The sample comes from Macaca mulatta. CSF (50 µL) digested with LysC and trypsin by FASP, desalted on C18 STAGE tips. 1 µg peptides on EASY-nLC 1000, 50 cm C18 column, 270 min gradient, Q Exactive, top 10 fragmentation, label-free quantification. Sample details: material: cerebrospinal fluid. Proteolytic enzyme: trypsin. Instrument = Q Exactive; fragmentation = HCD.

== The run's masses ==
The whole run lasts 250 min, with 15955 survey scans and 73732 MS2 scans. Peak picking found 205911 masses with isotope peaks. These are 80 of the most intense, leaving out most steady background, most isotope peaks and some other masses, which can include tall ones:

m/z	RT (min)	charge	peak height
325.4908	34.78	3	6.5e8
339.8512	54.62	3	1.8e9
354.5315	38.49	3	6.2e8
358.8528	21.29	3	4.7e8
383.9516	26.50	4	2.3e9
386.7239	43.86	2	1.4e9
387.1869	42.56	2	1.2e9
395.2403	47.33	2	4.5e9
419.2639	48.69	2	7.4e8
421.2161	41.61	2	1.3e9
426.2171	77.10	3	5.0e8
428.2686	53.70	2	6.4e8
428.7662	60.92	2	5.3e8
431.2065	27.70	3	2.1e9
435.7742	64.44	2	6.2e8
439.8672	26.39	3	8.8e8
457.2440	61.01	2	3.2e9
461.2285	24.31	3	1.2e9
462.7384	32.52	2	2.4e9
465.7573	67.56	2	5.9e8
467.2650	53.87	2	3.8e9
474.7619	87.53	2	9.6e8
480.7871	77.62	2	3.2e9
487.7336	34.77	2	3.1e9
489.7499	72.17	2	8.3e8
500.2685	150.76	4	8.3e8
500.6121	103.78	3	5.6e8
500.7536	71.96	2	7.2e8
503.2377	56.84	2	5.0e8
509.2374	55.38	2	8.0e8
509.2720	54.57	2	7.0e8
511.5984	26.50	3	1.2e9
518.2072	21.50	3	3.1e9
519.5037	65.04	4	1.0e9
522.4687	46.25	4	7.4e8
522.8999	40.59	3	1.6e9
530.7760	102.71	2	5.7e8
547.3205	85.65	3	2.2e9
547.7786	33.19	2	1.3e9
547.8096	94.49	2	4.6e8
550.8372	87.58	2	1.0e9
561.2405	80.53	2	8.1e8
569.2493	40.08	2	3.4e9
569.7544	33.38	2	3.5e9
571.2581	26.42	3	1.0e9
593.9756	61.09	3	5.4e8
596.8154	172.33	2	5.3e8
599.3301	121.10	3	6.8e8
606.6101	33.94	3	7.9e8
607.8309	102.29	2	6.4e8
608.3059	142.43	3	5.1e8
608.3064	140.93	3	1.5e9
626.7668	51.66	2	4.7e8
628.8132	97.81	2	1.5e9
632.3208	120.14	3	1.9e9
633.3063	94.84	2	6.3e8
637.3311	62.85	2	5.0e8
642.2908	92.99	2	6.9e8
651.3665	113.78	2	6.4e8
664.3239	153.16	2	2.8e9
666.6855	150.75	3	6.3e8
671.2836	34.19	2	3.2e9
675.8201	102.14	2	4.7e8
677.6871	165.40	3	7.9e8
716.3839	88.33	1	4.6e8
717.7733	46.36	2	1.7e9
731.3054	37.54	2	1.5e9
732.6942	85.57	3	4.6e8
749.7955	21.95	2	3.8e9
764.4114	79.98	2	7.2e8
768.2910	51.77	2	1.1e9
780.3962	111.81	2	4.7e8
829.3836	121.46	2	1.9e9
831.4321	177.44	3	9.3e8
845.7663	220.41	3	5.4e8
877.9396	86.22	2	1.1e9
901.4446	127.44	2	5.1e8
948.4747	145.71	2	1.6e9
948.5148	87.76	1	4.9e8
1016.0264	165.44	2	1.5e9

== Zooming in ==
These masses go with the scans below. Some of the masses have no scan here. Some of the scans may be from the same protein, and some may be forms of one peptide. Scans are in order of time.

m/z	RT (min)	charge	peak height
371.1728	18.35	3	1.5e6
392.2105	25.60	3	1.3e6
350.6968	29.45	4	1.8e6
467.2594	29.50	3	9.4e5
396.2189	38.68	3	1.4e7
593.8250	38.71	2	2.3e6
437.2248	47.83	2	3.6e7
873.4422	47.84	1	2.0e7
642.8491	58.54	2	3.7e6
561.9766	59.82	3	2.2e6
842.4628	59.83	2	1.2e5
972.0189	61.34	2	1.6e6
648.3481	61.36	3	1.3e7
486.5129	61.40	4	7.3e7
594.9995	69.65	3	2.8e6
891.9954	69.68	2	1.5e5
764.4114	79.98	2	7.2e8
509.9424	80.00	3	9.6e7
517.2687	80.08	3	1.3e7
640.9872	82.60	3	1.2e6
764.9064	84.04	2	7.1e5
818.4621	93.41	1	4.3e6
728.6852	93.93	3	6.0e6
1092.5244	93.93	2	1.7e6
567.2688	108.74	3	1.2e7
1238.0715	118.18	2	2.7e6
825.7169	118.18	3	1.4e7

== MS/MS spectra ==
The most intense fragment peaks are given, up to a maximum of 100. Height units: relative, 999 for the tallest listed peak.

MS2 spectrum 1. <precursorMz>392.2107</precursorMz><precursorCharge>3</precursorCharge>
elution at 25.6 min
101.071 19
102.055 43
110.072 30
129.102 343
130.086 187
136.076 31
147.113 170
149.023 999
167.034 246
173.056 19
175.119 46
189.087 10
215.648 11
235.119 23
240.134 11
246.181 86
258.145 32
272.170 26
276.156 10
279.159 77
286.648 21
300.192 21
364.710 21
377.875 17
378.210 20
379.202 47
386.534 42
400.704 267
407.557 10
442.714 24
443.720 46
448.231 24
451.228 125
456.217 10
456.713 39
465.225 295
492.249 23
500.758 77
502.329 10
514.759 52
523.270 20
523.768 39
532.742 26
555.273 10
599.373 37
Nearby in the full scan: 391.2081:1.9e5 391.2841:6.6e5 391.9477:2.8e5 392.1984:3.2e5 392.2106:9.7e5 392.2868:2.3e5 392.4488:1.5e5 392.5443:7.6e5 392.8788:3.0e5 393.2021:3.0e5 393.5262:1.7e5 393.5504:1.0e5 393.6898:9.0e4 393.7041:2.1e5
Interpretation: (carb)-TRDRLDEVK
Match probability: 80%
From: Apolipoprotein E (APOE, Q28502), if the peptide is right
Peak annotations: 129.102 y(1)-18; 465.225 b(7)^2; 400.704 b(6)^2; 130.086 y(1)-17; 147.113 y(1); 246.181 y(2); 514.759 b(8)^2; 102.055 immonium E; 386.534 prec-17^3; 456.713 b(7)-17^2; 286.648 b(4)^2; 456.217 b(7)-18^2

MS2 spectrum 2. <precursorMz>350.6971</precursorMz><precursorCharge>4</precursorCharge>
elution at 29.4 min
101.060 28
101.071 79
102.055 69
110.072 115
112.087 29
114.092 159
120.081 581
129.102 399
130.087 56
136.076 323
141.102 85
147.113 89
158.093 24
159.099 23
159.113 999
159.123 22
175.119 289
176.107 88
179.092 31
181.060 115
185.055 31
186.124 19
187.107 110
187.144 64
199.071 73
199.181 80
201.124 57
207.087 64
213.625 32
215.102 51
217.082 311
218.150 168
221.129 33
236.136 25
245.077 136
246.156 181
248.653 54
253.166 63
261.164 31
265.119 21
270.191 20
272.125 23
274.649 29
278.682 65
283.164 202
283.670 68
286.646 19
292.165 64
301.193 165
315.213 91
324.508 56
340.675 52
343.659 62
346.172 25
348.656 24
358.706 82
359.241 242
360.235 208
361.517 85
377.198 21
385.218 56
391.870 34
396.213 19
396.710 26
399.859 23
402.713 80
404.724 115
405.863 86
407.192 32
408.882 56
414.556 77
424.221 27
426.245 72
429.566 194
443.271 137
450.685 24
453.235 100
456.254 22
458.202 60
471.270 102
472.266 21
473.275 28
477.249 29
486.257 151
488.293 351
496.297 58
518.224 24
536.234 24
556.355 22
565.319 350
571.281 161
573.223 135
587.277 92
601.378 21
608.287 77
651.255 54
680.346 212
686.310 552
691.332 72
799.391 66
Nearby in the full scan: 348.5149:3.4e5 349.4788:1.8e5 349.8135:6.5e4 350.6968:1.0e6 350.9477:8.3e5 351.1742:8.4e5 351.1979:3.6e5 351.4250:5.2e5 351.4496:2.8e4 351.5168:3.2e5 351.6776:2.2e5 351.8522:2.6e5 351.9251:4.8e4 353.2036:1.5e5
Interpretation: LLRDADDLQK(cam)R
Match probability: 90%
From: Apolipoprotein E (APOE, Q28502)
Peak annotations: 488.293 y(3); 175.119 y(1); 360.235 y(2); 429.566 y(10)^3; 301.193 y(4)^2; 471.270 y(3)-17; 358.706 y(5)^2; 199.181 a(2); 101.071 immonium Q; 799.391 b(7); 391.870 y(9)^3; 112.087 immonium R-17; 236.136 y(3)-17^2; 158.093 y(1)-17; 601.378 y(4)

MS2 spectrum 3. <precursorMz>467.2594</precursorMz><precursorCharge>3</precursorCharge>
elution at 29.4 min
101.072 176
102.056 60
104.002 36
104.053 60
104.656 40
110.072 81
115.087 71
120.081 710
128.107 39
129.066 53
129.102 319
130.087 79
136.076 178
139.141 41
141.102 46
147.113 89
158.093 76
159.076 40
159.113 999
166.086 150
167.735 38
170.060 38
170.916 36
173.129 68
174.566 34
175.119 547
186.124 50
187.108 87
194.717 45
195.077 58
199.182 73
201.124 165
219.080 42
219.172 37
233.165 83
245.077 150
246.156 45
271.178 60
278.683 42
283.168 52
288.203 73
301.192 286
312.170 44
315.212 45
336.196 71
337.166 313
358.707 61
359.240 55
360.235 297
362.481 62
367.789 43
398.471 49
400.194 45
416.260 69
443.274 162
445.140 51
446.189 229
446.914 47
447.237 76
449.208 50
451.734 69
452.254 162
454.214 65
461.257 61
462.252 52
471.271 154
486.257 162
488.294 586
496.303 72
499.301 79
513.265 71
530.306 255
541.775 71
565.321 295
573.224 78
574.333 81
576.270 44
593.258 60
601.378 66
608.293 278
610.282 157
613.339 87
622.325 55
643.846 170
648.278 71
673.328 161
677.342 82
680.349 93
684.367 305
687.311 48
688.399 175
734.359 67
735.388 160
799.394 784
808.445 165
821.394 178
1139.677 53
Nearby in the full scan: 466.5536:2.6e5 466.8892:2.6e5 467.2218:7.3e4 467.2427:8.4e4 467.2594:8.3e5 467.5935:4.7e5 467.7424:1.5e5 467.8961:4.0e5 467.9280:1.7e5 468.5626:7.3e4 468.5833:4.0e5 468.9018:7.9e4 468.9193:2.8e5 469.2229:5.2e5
The same neutral mass as scan 2, at another charge and at about the same time. Recurring here: that scan's b(7), y(1), y(2), y(3), y(4), y(4)^2 and y(5)^2.
Interpretation: LLRDADDLQK(cam)R
Match probability: 90%
From: Apolipoprotein E (APOE, Q28502)
Peak annotations: 799.394 b(7); 488.294 y(3); 175.119 y(1); 684.367 b(6); 360.235 y(2); 301.192 y(4)^2; 101.072 immonium Q; 643.846 y(10)^2; 471.271 y(3)-17; 158.093 y(1)-17; 199.182 a(2); 451.734 y(7)^2; 601.378 y(4); 461.257 prec-18^3; 358.707 y(5)^2

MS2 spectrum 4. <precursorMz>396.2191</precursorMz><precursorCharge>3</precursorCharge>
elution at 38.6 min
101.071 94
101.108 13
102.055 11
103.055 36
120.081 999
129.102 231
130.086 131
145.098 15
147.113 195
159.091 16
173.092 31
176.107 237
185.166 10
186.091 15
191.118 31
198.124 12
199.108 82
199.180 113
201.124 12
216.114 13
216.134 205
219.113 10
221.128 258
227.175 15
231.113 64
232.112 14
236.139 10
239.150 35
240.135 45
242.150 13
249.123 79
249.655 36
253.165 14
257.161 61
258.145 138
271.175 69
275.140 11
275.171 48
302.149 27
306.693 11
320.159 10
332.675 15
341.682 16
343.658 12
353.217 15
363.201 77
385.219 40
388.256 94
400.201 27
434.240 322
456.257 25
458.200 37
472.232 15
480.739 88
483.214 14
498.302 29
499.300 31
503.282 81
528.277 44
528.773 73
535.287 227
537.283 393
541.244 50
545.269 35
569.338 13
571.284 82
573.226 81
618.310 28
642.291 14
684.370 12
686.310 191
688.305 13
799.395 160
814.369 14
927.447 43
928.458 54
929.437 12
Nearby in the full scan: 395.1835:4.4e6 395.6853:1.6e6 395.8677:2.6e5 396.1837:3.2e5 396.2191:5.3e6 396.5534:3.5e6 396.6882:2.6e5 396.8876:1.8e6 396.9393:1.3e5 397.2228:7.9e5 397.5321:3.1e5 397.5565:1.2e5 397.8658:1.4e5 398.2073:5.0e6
Relative to scan 3, this peptide measures about 213.12 Da lighter. Shared peaks include scan 3's b(6) and b(7). Shifted by that mass, divided by the ion's charge: that scan's y(2) to 147.113 (y(1) here), y(3) to 275.171 (y(2) here), y(4) to 388.256 (y(3) here), y(10)^2 to 537.283 (y(9)^2 here).
Interpretation: LLRDADDLQK
Match probability: 99%
From: Apolipoprotein E (APOE, Q28502)
Peak annotations: 537.283 y(9)^2; 129.102 y(1)-18; 147.113 y(1); 799.395 b(7); 258.145 y(2)-17; 130.086 y(1)-17; 199.180 a(2); 101.071 immonium Q; 388.256 y(3); 480.739 y(8)^2; 503.282 y(4); 528.773 y(9)-17^2; 257.161 y(2)-18; 275.171 y(2); 528.277 y(9)-18^2; 385.219 internal LRD; 458.200 internal RDAD; 249.655 b(4)^2; 498.302 b(4); 618.310 y(5); 400.201 b(7)^2; 456.257 internal LRDA; 472.232 y(8)-17^2; 227.175 b(2); 569.338 b(5); 101.108 immonium K; 684.370 b(6)

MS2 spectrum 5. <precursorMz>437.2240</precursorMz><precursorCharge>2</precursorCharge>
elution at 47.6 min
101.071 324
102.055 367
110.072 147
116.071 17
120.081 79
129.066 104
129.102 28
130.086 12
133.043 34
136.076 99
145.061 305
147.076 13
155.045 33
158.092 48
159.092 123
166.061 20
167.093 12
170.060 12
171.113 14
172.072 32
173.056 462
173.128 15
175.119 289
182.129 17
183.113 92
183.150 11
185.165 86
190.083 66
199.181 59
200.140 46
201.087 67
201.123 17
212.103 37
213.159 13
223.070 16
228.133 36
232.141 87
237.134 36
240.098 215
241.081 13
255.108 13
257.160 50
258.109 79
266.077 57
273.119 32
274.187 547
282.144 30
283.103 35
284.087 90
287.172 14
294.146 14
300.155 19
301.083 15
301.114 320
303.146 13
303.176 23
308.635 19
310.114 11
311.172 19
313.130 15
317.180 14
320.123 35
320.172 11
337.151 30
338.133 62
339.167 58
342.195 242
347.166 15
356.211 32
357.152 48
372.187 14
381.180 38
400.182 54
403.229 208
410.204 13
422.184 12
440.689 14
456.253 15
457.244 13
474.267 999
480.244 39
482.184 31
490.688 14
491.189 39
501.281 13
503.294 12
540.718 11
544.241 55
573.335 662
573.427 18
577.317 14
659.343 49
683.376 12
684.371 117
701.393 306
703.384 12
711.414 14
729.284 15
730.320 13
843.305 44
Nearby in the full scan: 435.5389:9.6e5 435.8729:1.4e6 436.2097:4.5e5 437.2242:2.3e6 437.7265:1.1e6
Interpretation: (carb)-EQVAEVR
Match probability: 90%
From: Apolipoprotein E (APOE, Q28502)
Peak annotations: 474.267 y(4); 573.335 y(5); 274.187 y(2); 173.056 b(1); 102.055 immonium E; 101.071 immonium Q; 301.114 b(2); 701.393 y(6); 145.061 a(1); 175.119 y(1); 342.195 y(6)-18^2; 403.229 y(3); 684.371 y(6)-17; 284.087 b(2)-17; 201.087 internal AE; 400.182 b(3); 257.160 y(2)-17; 158.092 y(1)-17; 200.140 internal QV-28; 228.133 internal QV; 283.103 b(2)-18; 273.119 a(2); 282.144 internal VAE-18; 300.155 internal VAE; 456.253 y(4)-18; 372.187 a(3); 171.113 internal VA; 287.172 y(5)^2; 457.244 y(4)-17

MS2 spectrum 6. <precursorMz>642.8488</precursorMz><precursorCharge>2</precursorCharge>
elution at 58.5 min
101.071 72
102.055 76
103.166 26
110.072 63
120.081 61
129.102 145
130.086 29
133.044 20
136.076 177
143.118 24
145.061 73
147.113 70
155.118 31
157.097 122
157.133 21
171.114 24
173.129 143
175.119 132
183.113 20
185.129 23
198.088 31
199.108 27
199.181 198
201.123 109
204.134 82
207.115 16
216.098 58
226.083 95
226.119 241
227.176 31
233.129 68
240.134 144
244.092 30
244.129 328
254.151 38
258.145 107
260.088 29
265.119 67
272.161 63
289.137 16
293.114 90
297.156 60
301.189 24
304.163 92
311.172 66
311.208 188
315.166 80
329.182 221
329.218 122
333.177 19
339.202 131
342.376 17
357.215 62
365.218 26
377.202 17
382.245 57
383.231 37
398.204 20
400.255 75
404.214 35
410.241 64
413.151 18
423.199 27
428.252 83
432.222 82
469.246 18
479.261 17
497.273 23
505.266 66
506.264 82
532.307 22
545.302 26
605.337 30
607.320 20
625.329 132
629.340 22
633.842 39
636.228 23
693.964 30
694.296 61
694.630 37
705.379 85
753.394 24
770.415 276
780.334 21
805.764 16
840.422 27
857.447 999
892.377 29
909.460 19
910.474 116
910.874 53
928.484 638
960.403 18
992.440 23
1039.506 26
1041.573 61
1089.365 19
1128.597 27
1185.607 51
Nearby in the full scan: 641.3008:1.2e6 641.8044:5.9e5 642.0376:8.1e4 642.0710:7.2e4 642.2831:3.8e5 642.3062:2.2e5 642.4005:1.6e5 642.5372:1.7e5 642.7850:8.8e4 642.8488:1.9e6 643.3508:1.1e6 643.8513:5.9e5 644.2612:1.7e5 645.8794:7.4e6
Interpretation: VGSLASQPLQER
Match probability: 99%
From: Apolipoprotein E (APOE, Q28502)
Peak annotations: 857.447 y(7); 928.484 y(8); 244.129 b(3); 770.415 y(6); 226.119 b(3)-18; 329.182 internal GSLA; 129.102 a(2); 240.134 internal GSL-18; 173.129 internal SL-28; 175.119 y(1); 625.329 b(7)-18; 339.202 b(4)-18; 329.218 a(4); 157.097 b(2); 910.474 y(8)-18; 201.123 internal SL; 258.145 internal GSL; 304.163 y(2); 428.252 b(5); 432.222 y(3); 102.055 immonium E; 400.255 a(5); 145.061 internal GS; 101.071 immonium Q; 410.241 b(5)-18; 272.161 internal SLA; 357.215 b(4); 1041.573 y(9); 216.098 internal SQ; 1185.607 y(11); 633.842 prec-18^2; 254.151 internal SLA-18; 198.088 internal SQ-18; 840.422 y(7)-17; 1128.597 y(10); 545.302 y(4); 753.394 y(6)-17; 497.273 b(6)-18; 185.129 internal LA; 157.133 internal LA-28; 183.113 internal SL-18; 377.202 y(6)-17^2

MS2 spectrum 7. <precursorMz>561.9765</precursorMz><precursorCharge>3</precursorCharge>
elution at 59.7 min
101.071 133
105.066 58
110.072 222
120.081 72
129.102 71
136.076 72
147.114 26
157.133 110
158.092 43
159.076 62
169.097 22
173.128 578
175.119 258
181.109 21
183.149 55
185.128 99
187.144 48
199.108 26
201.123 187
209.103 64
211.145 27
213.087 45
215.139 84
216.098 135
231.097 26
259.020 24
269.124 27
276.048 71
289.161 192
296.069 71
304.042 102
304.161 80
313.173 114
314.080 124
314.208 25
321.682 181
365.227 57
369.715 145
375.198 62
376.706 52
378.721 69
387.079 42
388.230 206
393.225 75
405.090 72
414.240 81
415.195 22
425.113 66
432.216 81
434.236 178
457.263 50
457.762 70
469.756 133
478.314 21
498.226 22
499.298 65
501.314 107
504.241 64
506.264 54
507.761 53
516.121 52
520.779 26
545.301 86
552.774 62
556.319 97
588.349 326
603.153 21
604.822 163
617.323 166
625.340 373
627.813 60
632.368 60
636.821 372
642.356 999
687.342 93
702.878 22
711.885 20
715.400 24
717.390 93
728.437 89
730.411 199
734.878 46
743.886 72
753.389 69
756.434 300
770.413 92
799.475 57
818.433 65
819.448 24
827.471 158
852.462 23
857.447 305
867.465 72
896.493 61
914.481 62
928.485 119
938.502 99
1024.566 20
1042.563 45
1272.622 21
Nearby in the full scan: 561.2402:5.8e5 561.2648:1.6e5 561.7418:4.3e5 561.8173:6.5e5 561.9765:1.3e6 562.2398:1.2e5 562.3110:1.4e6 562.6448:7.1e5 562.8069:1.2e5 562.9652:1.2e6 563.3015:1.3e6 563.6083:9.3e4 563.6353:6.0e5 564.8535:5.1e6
Against scan 6, this peptide measures about 399.22 Da heavier. Recurring here: scan 6's y(1), y(2), y(3), y(4), y(6), y(7) and y(8). Shifted by that mass: that scan's b(2) to 556.319 (b(6) here), b(4) to 756.434 (b(8) here), b(5) to 827.471 (b(9) here).
Interpretation: RAATVGSLASQPLQER
Match probability: 99%
From: Apolipoprotein E (APOE, Q28502)
Peak annotations: 642.356 y(5); 625.340 b(7)-18; 857.447 y(7); 756.434 b(8); 175.119 y(1); 321.682 y(5)^2; 827.471 b(9); 369.715 b(8)-18^2; 101.071 immonium Q; 928.485 y(8); 313.173 b(7)-18^2; 556.319 b(6); 770.413 y(6); 728.437 a(8); 545.301 y(4); 432.216 y(3); 414.240 b(9)^2; 304.161 y(2); 753.389 y(6)-17; 378.721 b(8)^2; 499.298 b(5); 896.493 b(10)-18; 799.475 a(9); 376.706 y(6)-18^2; 1042.563 b(11); 158.092 y(1)-17; 415.195 y(3)-17

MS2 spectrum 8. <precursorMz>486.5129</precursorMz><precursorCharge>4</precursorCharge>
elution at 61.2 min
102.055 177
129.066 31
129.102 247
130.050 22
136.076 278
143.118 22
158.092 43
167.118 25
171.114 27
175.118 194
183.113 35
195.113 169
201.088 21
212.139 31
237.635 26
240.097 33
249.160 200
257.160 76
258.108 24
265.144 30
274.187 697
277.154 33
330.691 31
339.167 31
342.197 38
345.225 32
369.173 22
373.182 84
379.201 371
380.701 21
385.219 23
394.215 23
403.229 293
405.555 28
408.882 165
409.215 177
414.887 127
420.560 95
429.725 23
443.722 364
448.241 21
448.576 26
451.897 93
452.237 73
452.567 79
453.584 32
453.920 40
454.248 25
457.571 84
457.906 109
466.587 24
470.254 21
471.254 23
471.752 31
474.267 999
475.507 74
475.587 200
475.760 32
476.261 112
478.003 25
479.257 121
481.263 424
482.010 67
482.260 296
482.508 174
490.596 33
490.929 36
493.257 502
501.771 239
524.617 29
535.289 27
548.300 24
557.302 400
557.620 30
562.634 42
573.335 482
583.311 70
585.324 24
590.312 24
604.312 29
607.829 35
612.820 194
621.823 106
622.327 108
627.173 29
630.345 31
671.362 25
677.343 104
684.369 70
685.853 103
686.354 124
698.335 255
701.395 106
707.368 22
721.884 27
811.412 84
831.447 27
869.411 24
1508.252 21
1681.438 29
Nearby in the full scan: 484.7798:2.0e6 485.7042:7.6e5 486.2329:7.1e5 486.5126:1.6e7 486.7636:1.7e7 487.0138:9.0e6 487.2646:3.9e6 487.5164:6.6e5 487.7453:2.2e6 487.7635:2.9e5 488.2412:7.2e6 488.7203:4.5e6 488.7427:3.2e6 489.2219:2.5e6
Relative to scan 5, the neutral mass is about 1069.59 Da heavier. Shared peaks include scan 5's y(1), y(2), y(3), y(4), y(5) and y(6).
Interpretation: TRDRLDEVKEQVAEVR
Match probability: 99%
From: Apolipoprotein E (APOE, Q28502)
Peak annotations: 474.267 y(4); 274.187 y(2); 493.257 b(8)^2; 573.335 y(5); 557.302 b(9)^2; 379.201 b(6)^2; 443.722 b(7)^2; 482.260 prec-17^4; 403.229 y(3); 175.118 y(1); 612.820 b(10)-18^2; 102.055 immonium E; 482.508 prec-17^4+i; 414.887 b(10)^3; 686.354 b(11)^2+i; 457.906 b(11)^3+i; 622.327 b(10)^2+i; 621.823 b(10)^2; 701.395 y(6); 677.343 b(11)-17^2; 685.853 b(11)^2; 373.182 b(3); 457.571 b(11)^3; 257.160 y(2)-17; 684.369 y(6)-17; 482.010 prec-18^4; 158.092 y(1)-17; 562.634 y(14)^3; 342.197 y(6)-18^2; 490.929 b(12)^3+i; 490.596 b(12)^3; 240.097 internal EQ-18; 265.144 b(4)^2; 171.114 internal VA; 237.635 y(4)^2; 258.108 internal EQ; 590.312 b(15)^3; 548.300 b(9)-18^2; 869.411 b(7)-17; 385.219 y(3)-18; 471.254 y(8)-17^2; 143.118 internal VA-28; 201.088 internal AE

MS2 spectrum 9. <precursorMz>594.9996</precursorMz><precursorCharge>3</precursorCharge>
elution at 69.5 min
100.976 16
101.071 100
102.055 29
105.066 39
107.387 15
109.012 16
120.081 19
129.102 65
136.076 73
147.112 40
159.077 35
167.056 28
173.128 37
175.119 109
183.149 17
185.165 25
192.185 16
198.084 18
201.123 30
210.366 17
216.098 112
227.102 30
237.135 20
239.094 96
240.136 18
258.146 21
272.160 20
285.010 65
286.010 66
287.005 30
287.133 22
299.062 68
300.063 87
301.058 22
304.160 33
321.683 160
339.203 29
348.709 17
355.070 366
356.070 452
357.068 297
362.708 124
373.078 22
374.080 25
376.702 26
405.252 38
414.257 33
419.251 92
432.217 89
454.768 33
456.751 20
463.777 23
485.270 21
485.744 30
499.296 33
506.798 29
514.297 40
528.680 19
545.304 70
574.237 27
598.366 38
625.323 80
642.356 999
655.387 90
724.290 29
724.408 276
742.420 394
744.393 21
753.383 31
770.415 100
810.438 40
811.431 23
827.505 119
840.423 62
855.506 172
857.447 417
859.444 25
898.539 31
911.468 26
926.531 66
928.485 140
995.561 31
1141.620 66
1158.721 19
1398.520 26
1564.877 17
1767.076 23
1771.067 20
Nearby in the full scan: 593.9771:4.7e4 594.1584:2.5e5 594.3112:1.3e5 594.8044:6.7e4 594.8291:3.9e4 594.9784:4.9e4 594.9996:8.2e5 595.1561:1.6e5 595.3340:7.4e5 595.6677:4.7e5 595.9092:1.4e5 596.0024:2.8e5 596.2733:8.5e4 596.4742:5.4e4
Relative to scan 7, the neutral mass is about 99.07 Da heavier. Recurring here: that scan's y(2), y(3), y(4), y(5), y(5)^2, y(6), y(7) and y(8). Shifted by that mass, divided by the ion's charge: that scan's b(5) to 598.366 (b(6) here), b(6) to 655.387 (b(7) here), b(8) to 855.506 (b(9) here), b(9) to 926.531 (b(10) here), b(9)^2 to 463.777 (b(10)^2 here).
Interpretation: VRAATVGSLASQPLQER
Match probability: 99%
From: Apolipoprotein E (APOE, Q28502)
Peak annotations: 642.356 y(5); 857.447 y(7); 742.420 b(8); 724.408 b(8)-18; 855.506 b(9); 321.683 y(5)^2; 928.485 y(8); 362.708 b(8)-18^2; 827.505 a(9); 216.098 internal SQ; 175.119 y(1); 101.071 immonium Q; 770.415 y(6); 419.251 b(9)-18^2; 655.387 b(7); 432.217 y(3); 625.323 y(5)-17; 545.304 y(4); 926.531 b(10); 1141.620 b(12); 840.423 y(7)-17; 598.366 b(6); 173.128 internal TV-28; 159.077 internal AS; 454.768 b(10)-18^2; 304.160 y(2); 499.296 b(5); 753.383 y(6)-17; 995.561 b(11)-18; 201.123 internal TV; 339.203 internal QPL; 102.055 immonium E; 376.702 y(6)-18^2; 911.468 y(8)-17; 463.777 b(10)^2; 287.133 y(2)-17; 258.146 internal TVG; 272.160 internal ATV; 240.136 internal TVG-18

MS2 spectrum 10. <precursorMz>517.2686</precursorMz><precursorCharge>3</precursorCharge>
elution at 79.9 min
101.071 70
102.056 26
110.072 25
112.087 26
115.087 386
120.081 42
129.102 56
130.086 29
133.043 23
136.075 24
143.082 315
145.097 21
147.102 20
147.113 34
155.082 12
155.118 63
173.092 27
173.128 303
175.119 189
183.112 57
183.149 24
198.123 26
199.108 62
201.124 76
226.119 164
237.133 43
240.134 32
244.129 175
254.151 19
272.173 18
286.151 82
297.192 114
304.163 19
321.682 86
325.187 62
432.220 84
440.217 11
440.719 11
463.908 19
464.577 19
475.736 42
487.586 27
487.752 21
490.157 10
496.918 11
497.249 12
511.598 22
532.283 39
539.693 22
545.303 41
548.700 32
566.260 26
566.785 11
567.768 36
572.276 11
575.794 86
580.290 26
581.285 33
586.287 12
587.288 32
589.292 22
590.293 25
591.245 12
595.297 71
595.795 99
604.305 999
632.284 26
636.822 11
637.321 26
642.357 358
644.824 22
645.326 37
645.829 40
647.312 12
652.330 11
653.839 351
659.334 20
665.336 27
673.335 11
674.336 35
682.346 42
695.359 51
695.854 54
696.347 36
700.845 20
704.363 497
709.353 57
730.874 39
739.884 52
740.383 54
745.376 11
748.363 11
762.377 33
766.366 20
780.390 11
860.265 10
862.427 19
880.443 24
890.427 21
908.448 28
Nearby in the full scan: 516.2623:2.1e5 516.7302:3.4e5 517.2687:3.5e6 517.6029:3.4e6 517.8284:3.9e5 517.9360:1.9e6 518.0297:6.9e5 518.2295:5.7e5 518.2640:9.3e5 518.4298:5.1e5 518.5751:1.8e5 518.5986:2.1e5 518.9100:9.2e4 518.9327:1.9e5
Interpretation: unknown

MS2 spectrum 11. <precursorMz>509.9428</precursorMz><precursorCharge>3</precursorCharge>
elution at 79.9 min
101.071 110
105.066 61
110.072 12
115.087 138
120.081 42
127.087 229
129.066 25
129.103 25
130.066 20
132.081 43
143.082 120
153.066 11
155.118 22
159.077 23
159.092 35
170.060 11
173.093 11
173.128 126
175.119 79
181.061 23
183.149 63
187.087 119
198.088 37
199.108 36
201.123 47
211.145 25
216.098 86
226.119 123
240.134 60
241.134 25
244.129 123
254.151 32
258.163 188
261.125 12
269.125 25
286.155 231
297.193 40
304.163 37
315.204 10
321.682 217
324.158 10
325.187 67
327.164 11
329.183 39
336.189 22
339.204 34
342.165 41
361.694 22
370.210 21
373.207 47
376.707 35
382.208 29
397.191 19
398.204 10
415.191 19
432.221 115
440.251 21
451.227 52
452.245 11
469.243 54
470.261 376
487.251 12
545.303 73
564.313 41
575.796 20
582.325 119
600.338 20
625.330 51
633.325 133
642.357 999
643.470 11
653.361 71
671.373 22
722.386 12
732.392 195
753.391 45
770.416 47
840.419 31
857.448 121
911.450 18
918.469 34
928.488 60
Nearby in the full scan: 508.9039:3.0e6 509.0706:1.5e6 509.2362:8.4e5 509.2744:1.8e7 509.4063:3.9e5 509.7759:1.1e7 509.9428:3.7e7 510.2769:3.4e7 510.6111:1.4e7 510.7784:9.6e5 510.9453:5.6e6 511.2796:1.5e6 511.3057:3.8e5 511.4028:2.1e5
Relative to scan 7, this peptide measures about 156.10 Da lighter. Shared peaks include that scan's y(2), y(3), y(4), y(5), y(5)^2, y(6), y(7) and y(8). Moved by the same mass: scan 7's b(8) to 600.338 (b(7) here), b(9) to 671.373 (b(8) here).
Interpretation: AATVGSLASQPLQER
Match probability: 99%
From: Apolipoprotein E (APOE, Q28502)
Peak annotations: 642.357 y(5); 286.155 y(2)-18; 321.682 y(5)^2; 115.087 a(2); 173.128 internal TV-28; 244.129 b(3); 226.119 b(3)-18; 857.448 y(7); 143.082 b(2); 582.325 b(7)-18; 432.221 y(3); 101.071 immonium Q; 216.098 internal SQ; 175.119 y(1); 545.303 y(4); 653.361 b(8)-18; 325.187 b(4)-18; 183.149 internal PL-28; 928.488 y(8); 469.243 b(6)-18; 625.330 y(5)-17; 201.123 internal TV; 770.416 y(6); 753.391 y(6)-17; 329.183 internal ATVG; 304.163 y(2); 198.088 internal SQ-18; 376.707 y(6)-18^2; 339.204 internal QPL; 840.419 y(7)-17; 382.208 b(5)-18; 211.145 internal PL; 159.077 internal AS; 671.373 b(8); 600.338 b(7); 415.191 y(3)-17; 487.251 b(6); 173.093 internal AT
Looks chimeric with: VWVYPPEK/2 at m/z 509.27, with 373.207 y(3); 470.261 y(4); 633.325 y(5); 732.392 y(6); 918.469 y(7)

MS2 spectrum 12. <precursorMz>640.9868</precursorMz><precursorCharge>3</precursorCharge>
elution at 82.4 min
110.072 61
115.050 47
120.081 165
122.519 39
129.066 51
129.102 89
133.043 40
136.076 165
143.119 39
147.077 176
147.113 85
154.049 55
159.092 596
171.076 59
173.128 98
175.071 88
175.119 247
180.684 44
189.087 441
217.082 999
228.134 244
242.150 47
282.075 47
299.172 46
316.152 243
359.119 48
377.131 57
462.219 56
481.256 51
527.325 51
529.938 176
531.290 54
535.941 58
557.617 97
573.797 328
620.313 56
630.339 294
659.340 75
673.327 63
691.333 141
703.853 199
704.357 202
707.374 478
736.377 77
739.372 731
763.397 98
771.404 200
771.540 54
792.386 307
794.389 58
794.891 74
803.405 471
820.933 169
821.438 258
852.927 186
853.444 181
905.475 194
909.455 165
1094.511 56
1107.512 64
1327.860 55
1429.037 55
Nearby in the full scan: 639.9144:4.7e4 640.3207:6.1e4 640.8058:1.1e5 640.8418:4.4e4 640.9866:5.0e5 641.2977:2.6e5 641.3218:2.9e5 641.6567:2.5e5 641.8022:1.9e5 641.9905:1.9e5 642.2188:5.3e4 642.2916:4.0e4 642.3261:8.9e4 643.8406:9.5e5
Interpretation: SEVQAM(ox)LGQSTEELRAR
Match probability: 99%
From: Apolipoprotein E (APOE, Q28502)
Peak annotations: 217.082 b(2); 739.372 y(13)^2; 707.374 y(13)-64^2; 803.405 y(14)^2; 189.087 a(2); 573.797 y(10)^2; 630.339 y(11)^2; 175.119 y(1); 228.134 internal VQ; 316.152 b(3); 704.357 y(12)^2+i; 771.404 y(14)-64^2; 703.853 y(12)^2; 794.891 y(14)-17^2; 535.941 y(14)^3; 481.256 y(8)^2; 299.172 internal VQA

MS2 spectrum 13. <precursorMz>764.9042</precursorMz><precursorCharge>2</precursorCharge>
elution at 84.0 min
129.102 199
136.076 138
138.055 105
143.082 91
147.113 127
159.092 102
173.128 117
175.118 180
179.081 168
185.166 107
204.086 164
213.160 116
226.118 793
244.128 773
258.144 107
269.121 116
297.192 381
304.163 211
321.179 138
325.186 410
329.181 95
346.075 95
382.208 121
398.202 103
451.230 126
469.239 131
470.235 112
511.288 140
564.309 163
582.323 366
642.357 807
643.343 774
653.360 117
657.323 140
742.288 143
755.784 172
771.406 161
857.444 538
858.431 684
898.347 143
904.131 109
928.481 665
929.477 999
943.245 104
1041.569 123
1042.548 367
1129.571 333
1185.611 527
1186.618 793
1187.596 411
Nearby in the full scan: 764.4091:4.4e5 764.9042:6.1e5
Relative to scan 11, this peptide measures about 0.99 Da heavier. The peaks in common include scan 11's b(2), b(3), y(1), y(2) and y(5). Moved by the same mass: scan 11's y(6) to 771.406, y(7) to 858.431, y(8) to 929.477.
Interpretation: AATVGSLASQ(deam)PLQER
Match probability: 70%
Alternative assignments: AATVGSLASQPLQ(deam)ER (confidence 25%)
These differ only in where the modification sits.
From: Apolipoprotein E (APOE, Q28502)
Peak annotations, assuming the first: 929.477 y(8); 642.357 y(5); 1186.618 y(11); 226.118 b(3)-18; 643.343 y(12)^2; 244.128 b(3); 858.431 y(7); 325.186 b(4)-18; 1042.548 y(9); 582.323 b(7)-18; 1129.571 y(10); 304.163 y(2); 175.118 y(1); 771.406 y(6); 469.239 b(6)-18; 382.208 b(5)-18; 653.360 b(8)-18; 258.144 internal TVG; 329.181 internal ATVG; 143.082 b(2)

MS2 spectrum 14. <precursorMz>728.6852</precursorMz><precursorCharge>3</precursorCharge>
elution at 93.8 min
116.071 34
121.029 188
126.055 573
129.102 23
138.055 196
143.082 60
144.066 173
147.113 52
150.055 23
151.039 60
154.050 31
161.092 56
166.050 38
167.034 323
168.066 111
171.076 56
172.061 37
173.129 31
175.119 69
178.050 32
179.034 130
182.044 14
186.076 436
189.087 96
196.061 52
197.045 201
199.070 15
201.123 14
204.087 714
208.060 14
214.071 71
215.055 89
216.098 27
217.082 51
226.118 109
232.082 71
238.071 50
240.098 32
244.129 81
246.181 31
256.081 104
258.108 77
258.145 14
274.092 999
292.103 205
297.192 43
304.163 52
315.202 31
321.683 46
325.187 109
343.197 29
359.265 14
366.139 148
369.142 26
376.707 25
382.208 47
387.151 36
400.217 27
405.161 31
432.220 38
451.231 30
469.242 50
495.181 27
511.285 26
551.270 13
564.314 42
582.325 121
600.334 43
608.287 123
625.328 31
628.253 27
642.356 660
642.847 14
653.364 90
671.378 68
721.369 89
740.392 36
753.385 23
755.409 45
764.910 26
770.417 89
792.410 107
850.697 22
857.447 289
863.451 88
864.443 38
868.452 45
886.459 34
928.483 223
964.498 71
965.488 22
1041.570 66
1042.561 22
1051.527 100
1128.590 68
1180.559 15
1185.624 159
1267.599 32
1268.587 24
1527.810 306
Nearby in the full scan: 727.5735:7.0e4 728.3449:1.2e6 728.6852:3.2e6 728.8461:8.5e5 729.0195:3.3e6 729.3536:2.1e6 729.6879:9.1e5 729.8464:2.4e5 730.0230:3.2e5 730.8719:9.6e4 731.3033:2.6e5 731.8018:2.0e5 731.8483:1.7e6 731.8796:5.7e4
Interpretation: AATVGSLASQPLQER, carrying O-linked sugar of composition HexNAc1Hex1NeuAc1 (+656.228 Da) at an undetermined site
Match probability: 90%
From: Apolipoprotein E (APOE, Q28502)
Peak annotations: 274.092 NeuAc-H2O; 204.087 HexNAc; 642.356 y(5); 186.076 HexNAc-H2O; 1527.810 Y0; 857.447 y(7); 928.483 y(8); 292.103 NeuAc; 138.055 HexNAc fragment; 144.066 HexNAc fragment; 1185.624 y(11); 366.139 HexHexNAc; 582.325 b(7)-18; 168.066 HexNAc-2H2O; 325.187 b(4)-18; 226.118 b(3)-18; 653.364 b(8)-18; 770.417 y(6); 244.129 b(3); 258.108 internal QE; 175.119 y(1); 1128.590 y(10); 671.378 b(8); 1041.570 y(9); 143.082 b(2); 304.163 y(2); 469.242 b(6)-18; 382.208 b(5)-18; 321.683 y(5)^2; 868.452 b(10)-18; 600.334 b(7); 432.220 y(3); 740.392 b(9)-18; 886.459 b(10); 240.098 internal QE-18; 625.328 y(5)-17; 173.129 internal TV-28; 315.202 a(4); 343.197 b(4); 216.098 internal SQ; 400.217 b(5); 376.707 y(6)-18^2; 753.385 y(6)-17; 642.847 y(12)^2; 201.123 internal TV; 258.145 internal TVG

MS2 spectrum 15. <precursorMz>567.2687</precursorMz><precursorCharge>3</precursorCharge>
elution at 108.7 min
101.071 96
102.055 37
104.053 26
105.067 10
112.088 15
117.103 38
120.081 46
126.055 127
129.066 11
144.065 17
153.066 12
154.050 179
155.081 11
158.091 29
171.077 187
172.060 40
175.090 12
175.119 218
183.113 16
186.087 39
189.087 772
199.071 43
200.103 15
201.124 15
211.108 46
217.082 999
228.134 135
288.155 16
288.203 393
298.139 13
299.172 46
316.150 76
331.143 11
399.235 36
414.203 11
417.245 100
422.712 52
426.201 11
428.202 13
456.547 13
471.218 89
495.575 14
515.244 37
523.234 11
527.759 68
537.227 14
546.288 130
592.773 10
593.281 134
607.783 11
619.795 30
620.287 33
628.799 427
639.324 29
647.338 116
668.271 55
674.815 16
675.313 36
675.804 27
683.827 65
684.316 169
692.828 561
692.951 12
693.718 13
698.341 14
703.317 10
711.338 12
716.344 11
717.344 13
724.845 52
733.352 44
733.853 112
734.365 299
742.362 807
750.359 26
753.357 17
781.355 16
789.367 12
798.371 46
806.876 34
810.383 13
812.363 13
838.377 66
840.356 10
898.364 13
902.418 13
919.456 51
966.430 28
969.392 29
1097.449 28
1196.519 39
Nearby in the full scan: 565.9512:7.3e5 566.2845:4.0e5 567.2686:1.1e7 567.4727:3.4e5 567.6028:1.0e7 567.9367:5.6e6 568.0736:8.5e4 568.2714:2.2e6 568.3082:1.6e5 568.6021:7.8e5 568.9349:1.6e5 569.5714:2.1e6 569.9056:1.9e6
Interpretation: none found

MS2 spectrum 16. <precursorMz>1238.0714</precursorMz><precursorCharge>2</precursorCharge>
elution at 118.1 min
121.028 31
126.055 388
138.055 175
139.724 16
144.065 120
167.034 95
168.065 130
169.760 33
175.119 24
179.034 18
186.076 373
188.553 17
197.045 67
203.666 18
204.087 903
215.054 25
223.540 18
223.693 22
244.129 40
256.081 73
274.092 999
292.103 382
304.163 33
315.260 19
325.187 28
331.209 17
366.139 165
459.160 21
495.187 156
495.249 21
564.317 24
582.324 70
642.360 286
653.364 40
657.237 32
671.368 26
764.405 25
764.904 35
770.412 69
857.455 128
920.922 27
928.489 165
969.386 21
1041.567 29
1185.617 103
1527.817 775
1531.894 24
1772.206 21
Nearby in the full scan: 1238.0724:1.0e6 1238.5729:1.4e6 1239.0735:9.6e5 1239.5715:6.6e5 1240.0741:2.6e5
Interpretation: AATVGSLASQPLQER with O-linked sugar of composition HexNAc1Hex1NeuAc2 (+947.323 Da); the site is not settled
Match probability: 90%
From: Apolipoprotein E (APOE, Q28502)
Peak annotations: 274.092 NeuAc-H2O; 204.087 HexNAc; 1527.817 Y0; 292.103 NeuAc; 186.076 HexNAc-H2O; 642.360 y(5); 138.055 HexNAc fragment; 928.489 y(8); 366.139 HexHexNAc; 168.065 HexNAc-2H2O; 857.455 y(7); 144.065 HexNAc fragment; 1185.617 y(11); 582.324 b(7)-18; 770.412 y(6); 244.129 b(3); 653.364 b(8)-18; 764.904 Y0^2+i; 304.163 y(2); 657.237 HexHexNAcNeuAc; 1041.567 y(9); 325.187 b(4)-18; 671.368 b(8); 764.405 Y0^2; 175.119 y(1)

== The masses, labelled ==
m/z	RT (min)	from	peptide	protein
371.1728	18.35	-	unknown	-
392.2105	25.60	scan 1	(carb)-TRDRLDEVK (uncertain)	APOE, if the peptide is right
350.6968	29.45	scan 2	LLRDADDLQK(cam)R	APOE
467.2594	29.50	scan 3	LLRDADDLQK(cam)R	APOE
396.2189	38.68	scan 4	LLRDADDLQK	APOE
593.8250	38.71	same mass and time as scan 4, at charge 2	LLRDADDLQK	APOE
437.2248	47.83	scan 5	(carb)-EQVAEVR	APOE
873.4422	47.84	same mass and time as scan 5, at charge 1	(carb)-EQVAEVR	APOE
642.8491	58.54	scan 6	VGSLASQPLQER	APOE
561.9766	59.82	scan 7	RAATVGSLASQPLQER	APOE
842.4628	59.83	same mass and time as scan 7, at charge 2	RAATVGSLASQPLQER	APOE
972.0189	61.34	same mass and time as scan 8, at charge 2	TRDRLDEVKEQVAEVR	APOE
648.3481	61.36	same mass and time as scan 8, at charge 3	TRDRLDEVKEQVAEVR	APOE
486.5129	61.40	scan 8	TRDRLDEVKEQVAEVR	APOE
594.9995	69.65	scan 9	VRAATVGSLASQPLQER	APOE
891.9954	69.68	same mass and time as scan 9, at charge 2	VRAATVGSLASQPLQER	APOE
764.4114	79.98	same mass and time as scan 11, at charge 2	AATVGSLASQPLQER	APOE
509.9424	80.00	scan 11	AATVGSLASQPLQER	APOE
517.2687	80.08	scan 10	unknown	-
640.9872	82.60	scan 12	SEVQAM(ox)LGQSTEELRAR	APOE
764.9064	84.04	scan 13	AATVGSLASQ(deam)PLQER (site uncertain)	APOE
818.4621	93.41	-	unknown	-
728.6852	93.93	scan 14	AATVGSLASQPLQER, carrying O-linked sugar of composition HexNAc1Hex1NeuAc1 (+656.228 Da) at an undetermined site	APOE
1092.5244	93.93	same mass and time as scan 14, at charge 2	AATVGSLASQPLQER + O-linked sugar of composition HexNAc1Hex1NeuAc1 (+656.228 Da) (site open)	APOE
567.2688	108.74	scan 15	unknown	-
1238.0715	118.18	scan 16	AATVGSLASQPLQER plus O-linked sugar of composition HexNAc1Hex1NeuAc2 (+947.323 Da), site not determined	APOE
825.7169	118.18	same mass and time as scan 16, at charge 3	AATVGSLASQPLQER and O-linked sugar of composition HexNAc1Hex1NeuAc2 (+947.323 Da), position not fixed by the fragments	APOE

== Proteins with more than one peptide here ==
- Scans 2, 3, 4, 5, 6, 7, 8, 9, 11, 12, 13, 14 and 16: 9 peptides of Apolipoprotein E (APOE, Q28502). These scans cover residues 138-154, 166-176, 189-205 and 221-236 of its 295 residues. Scan 1 may belong here too.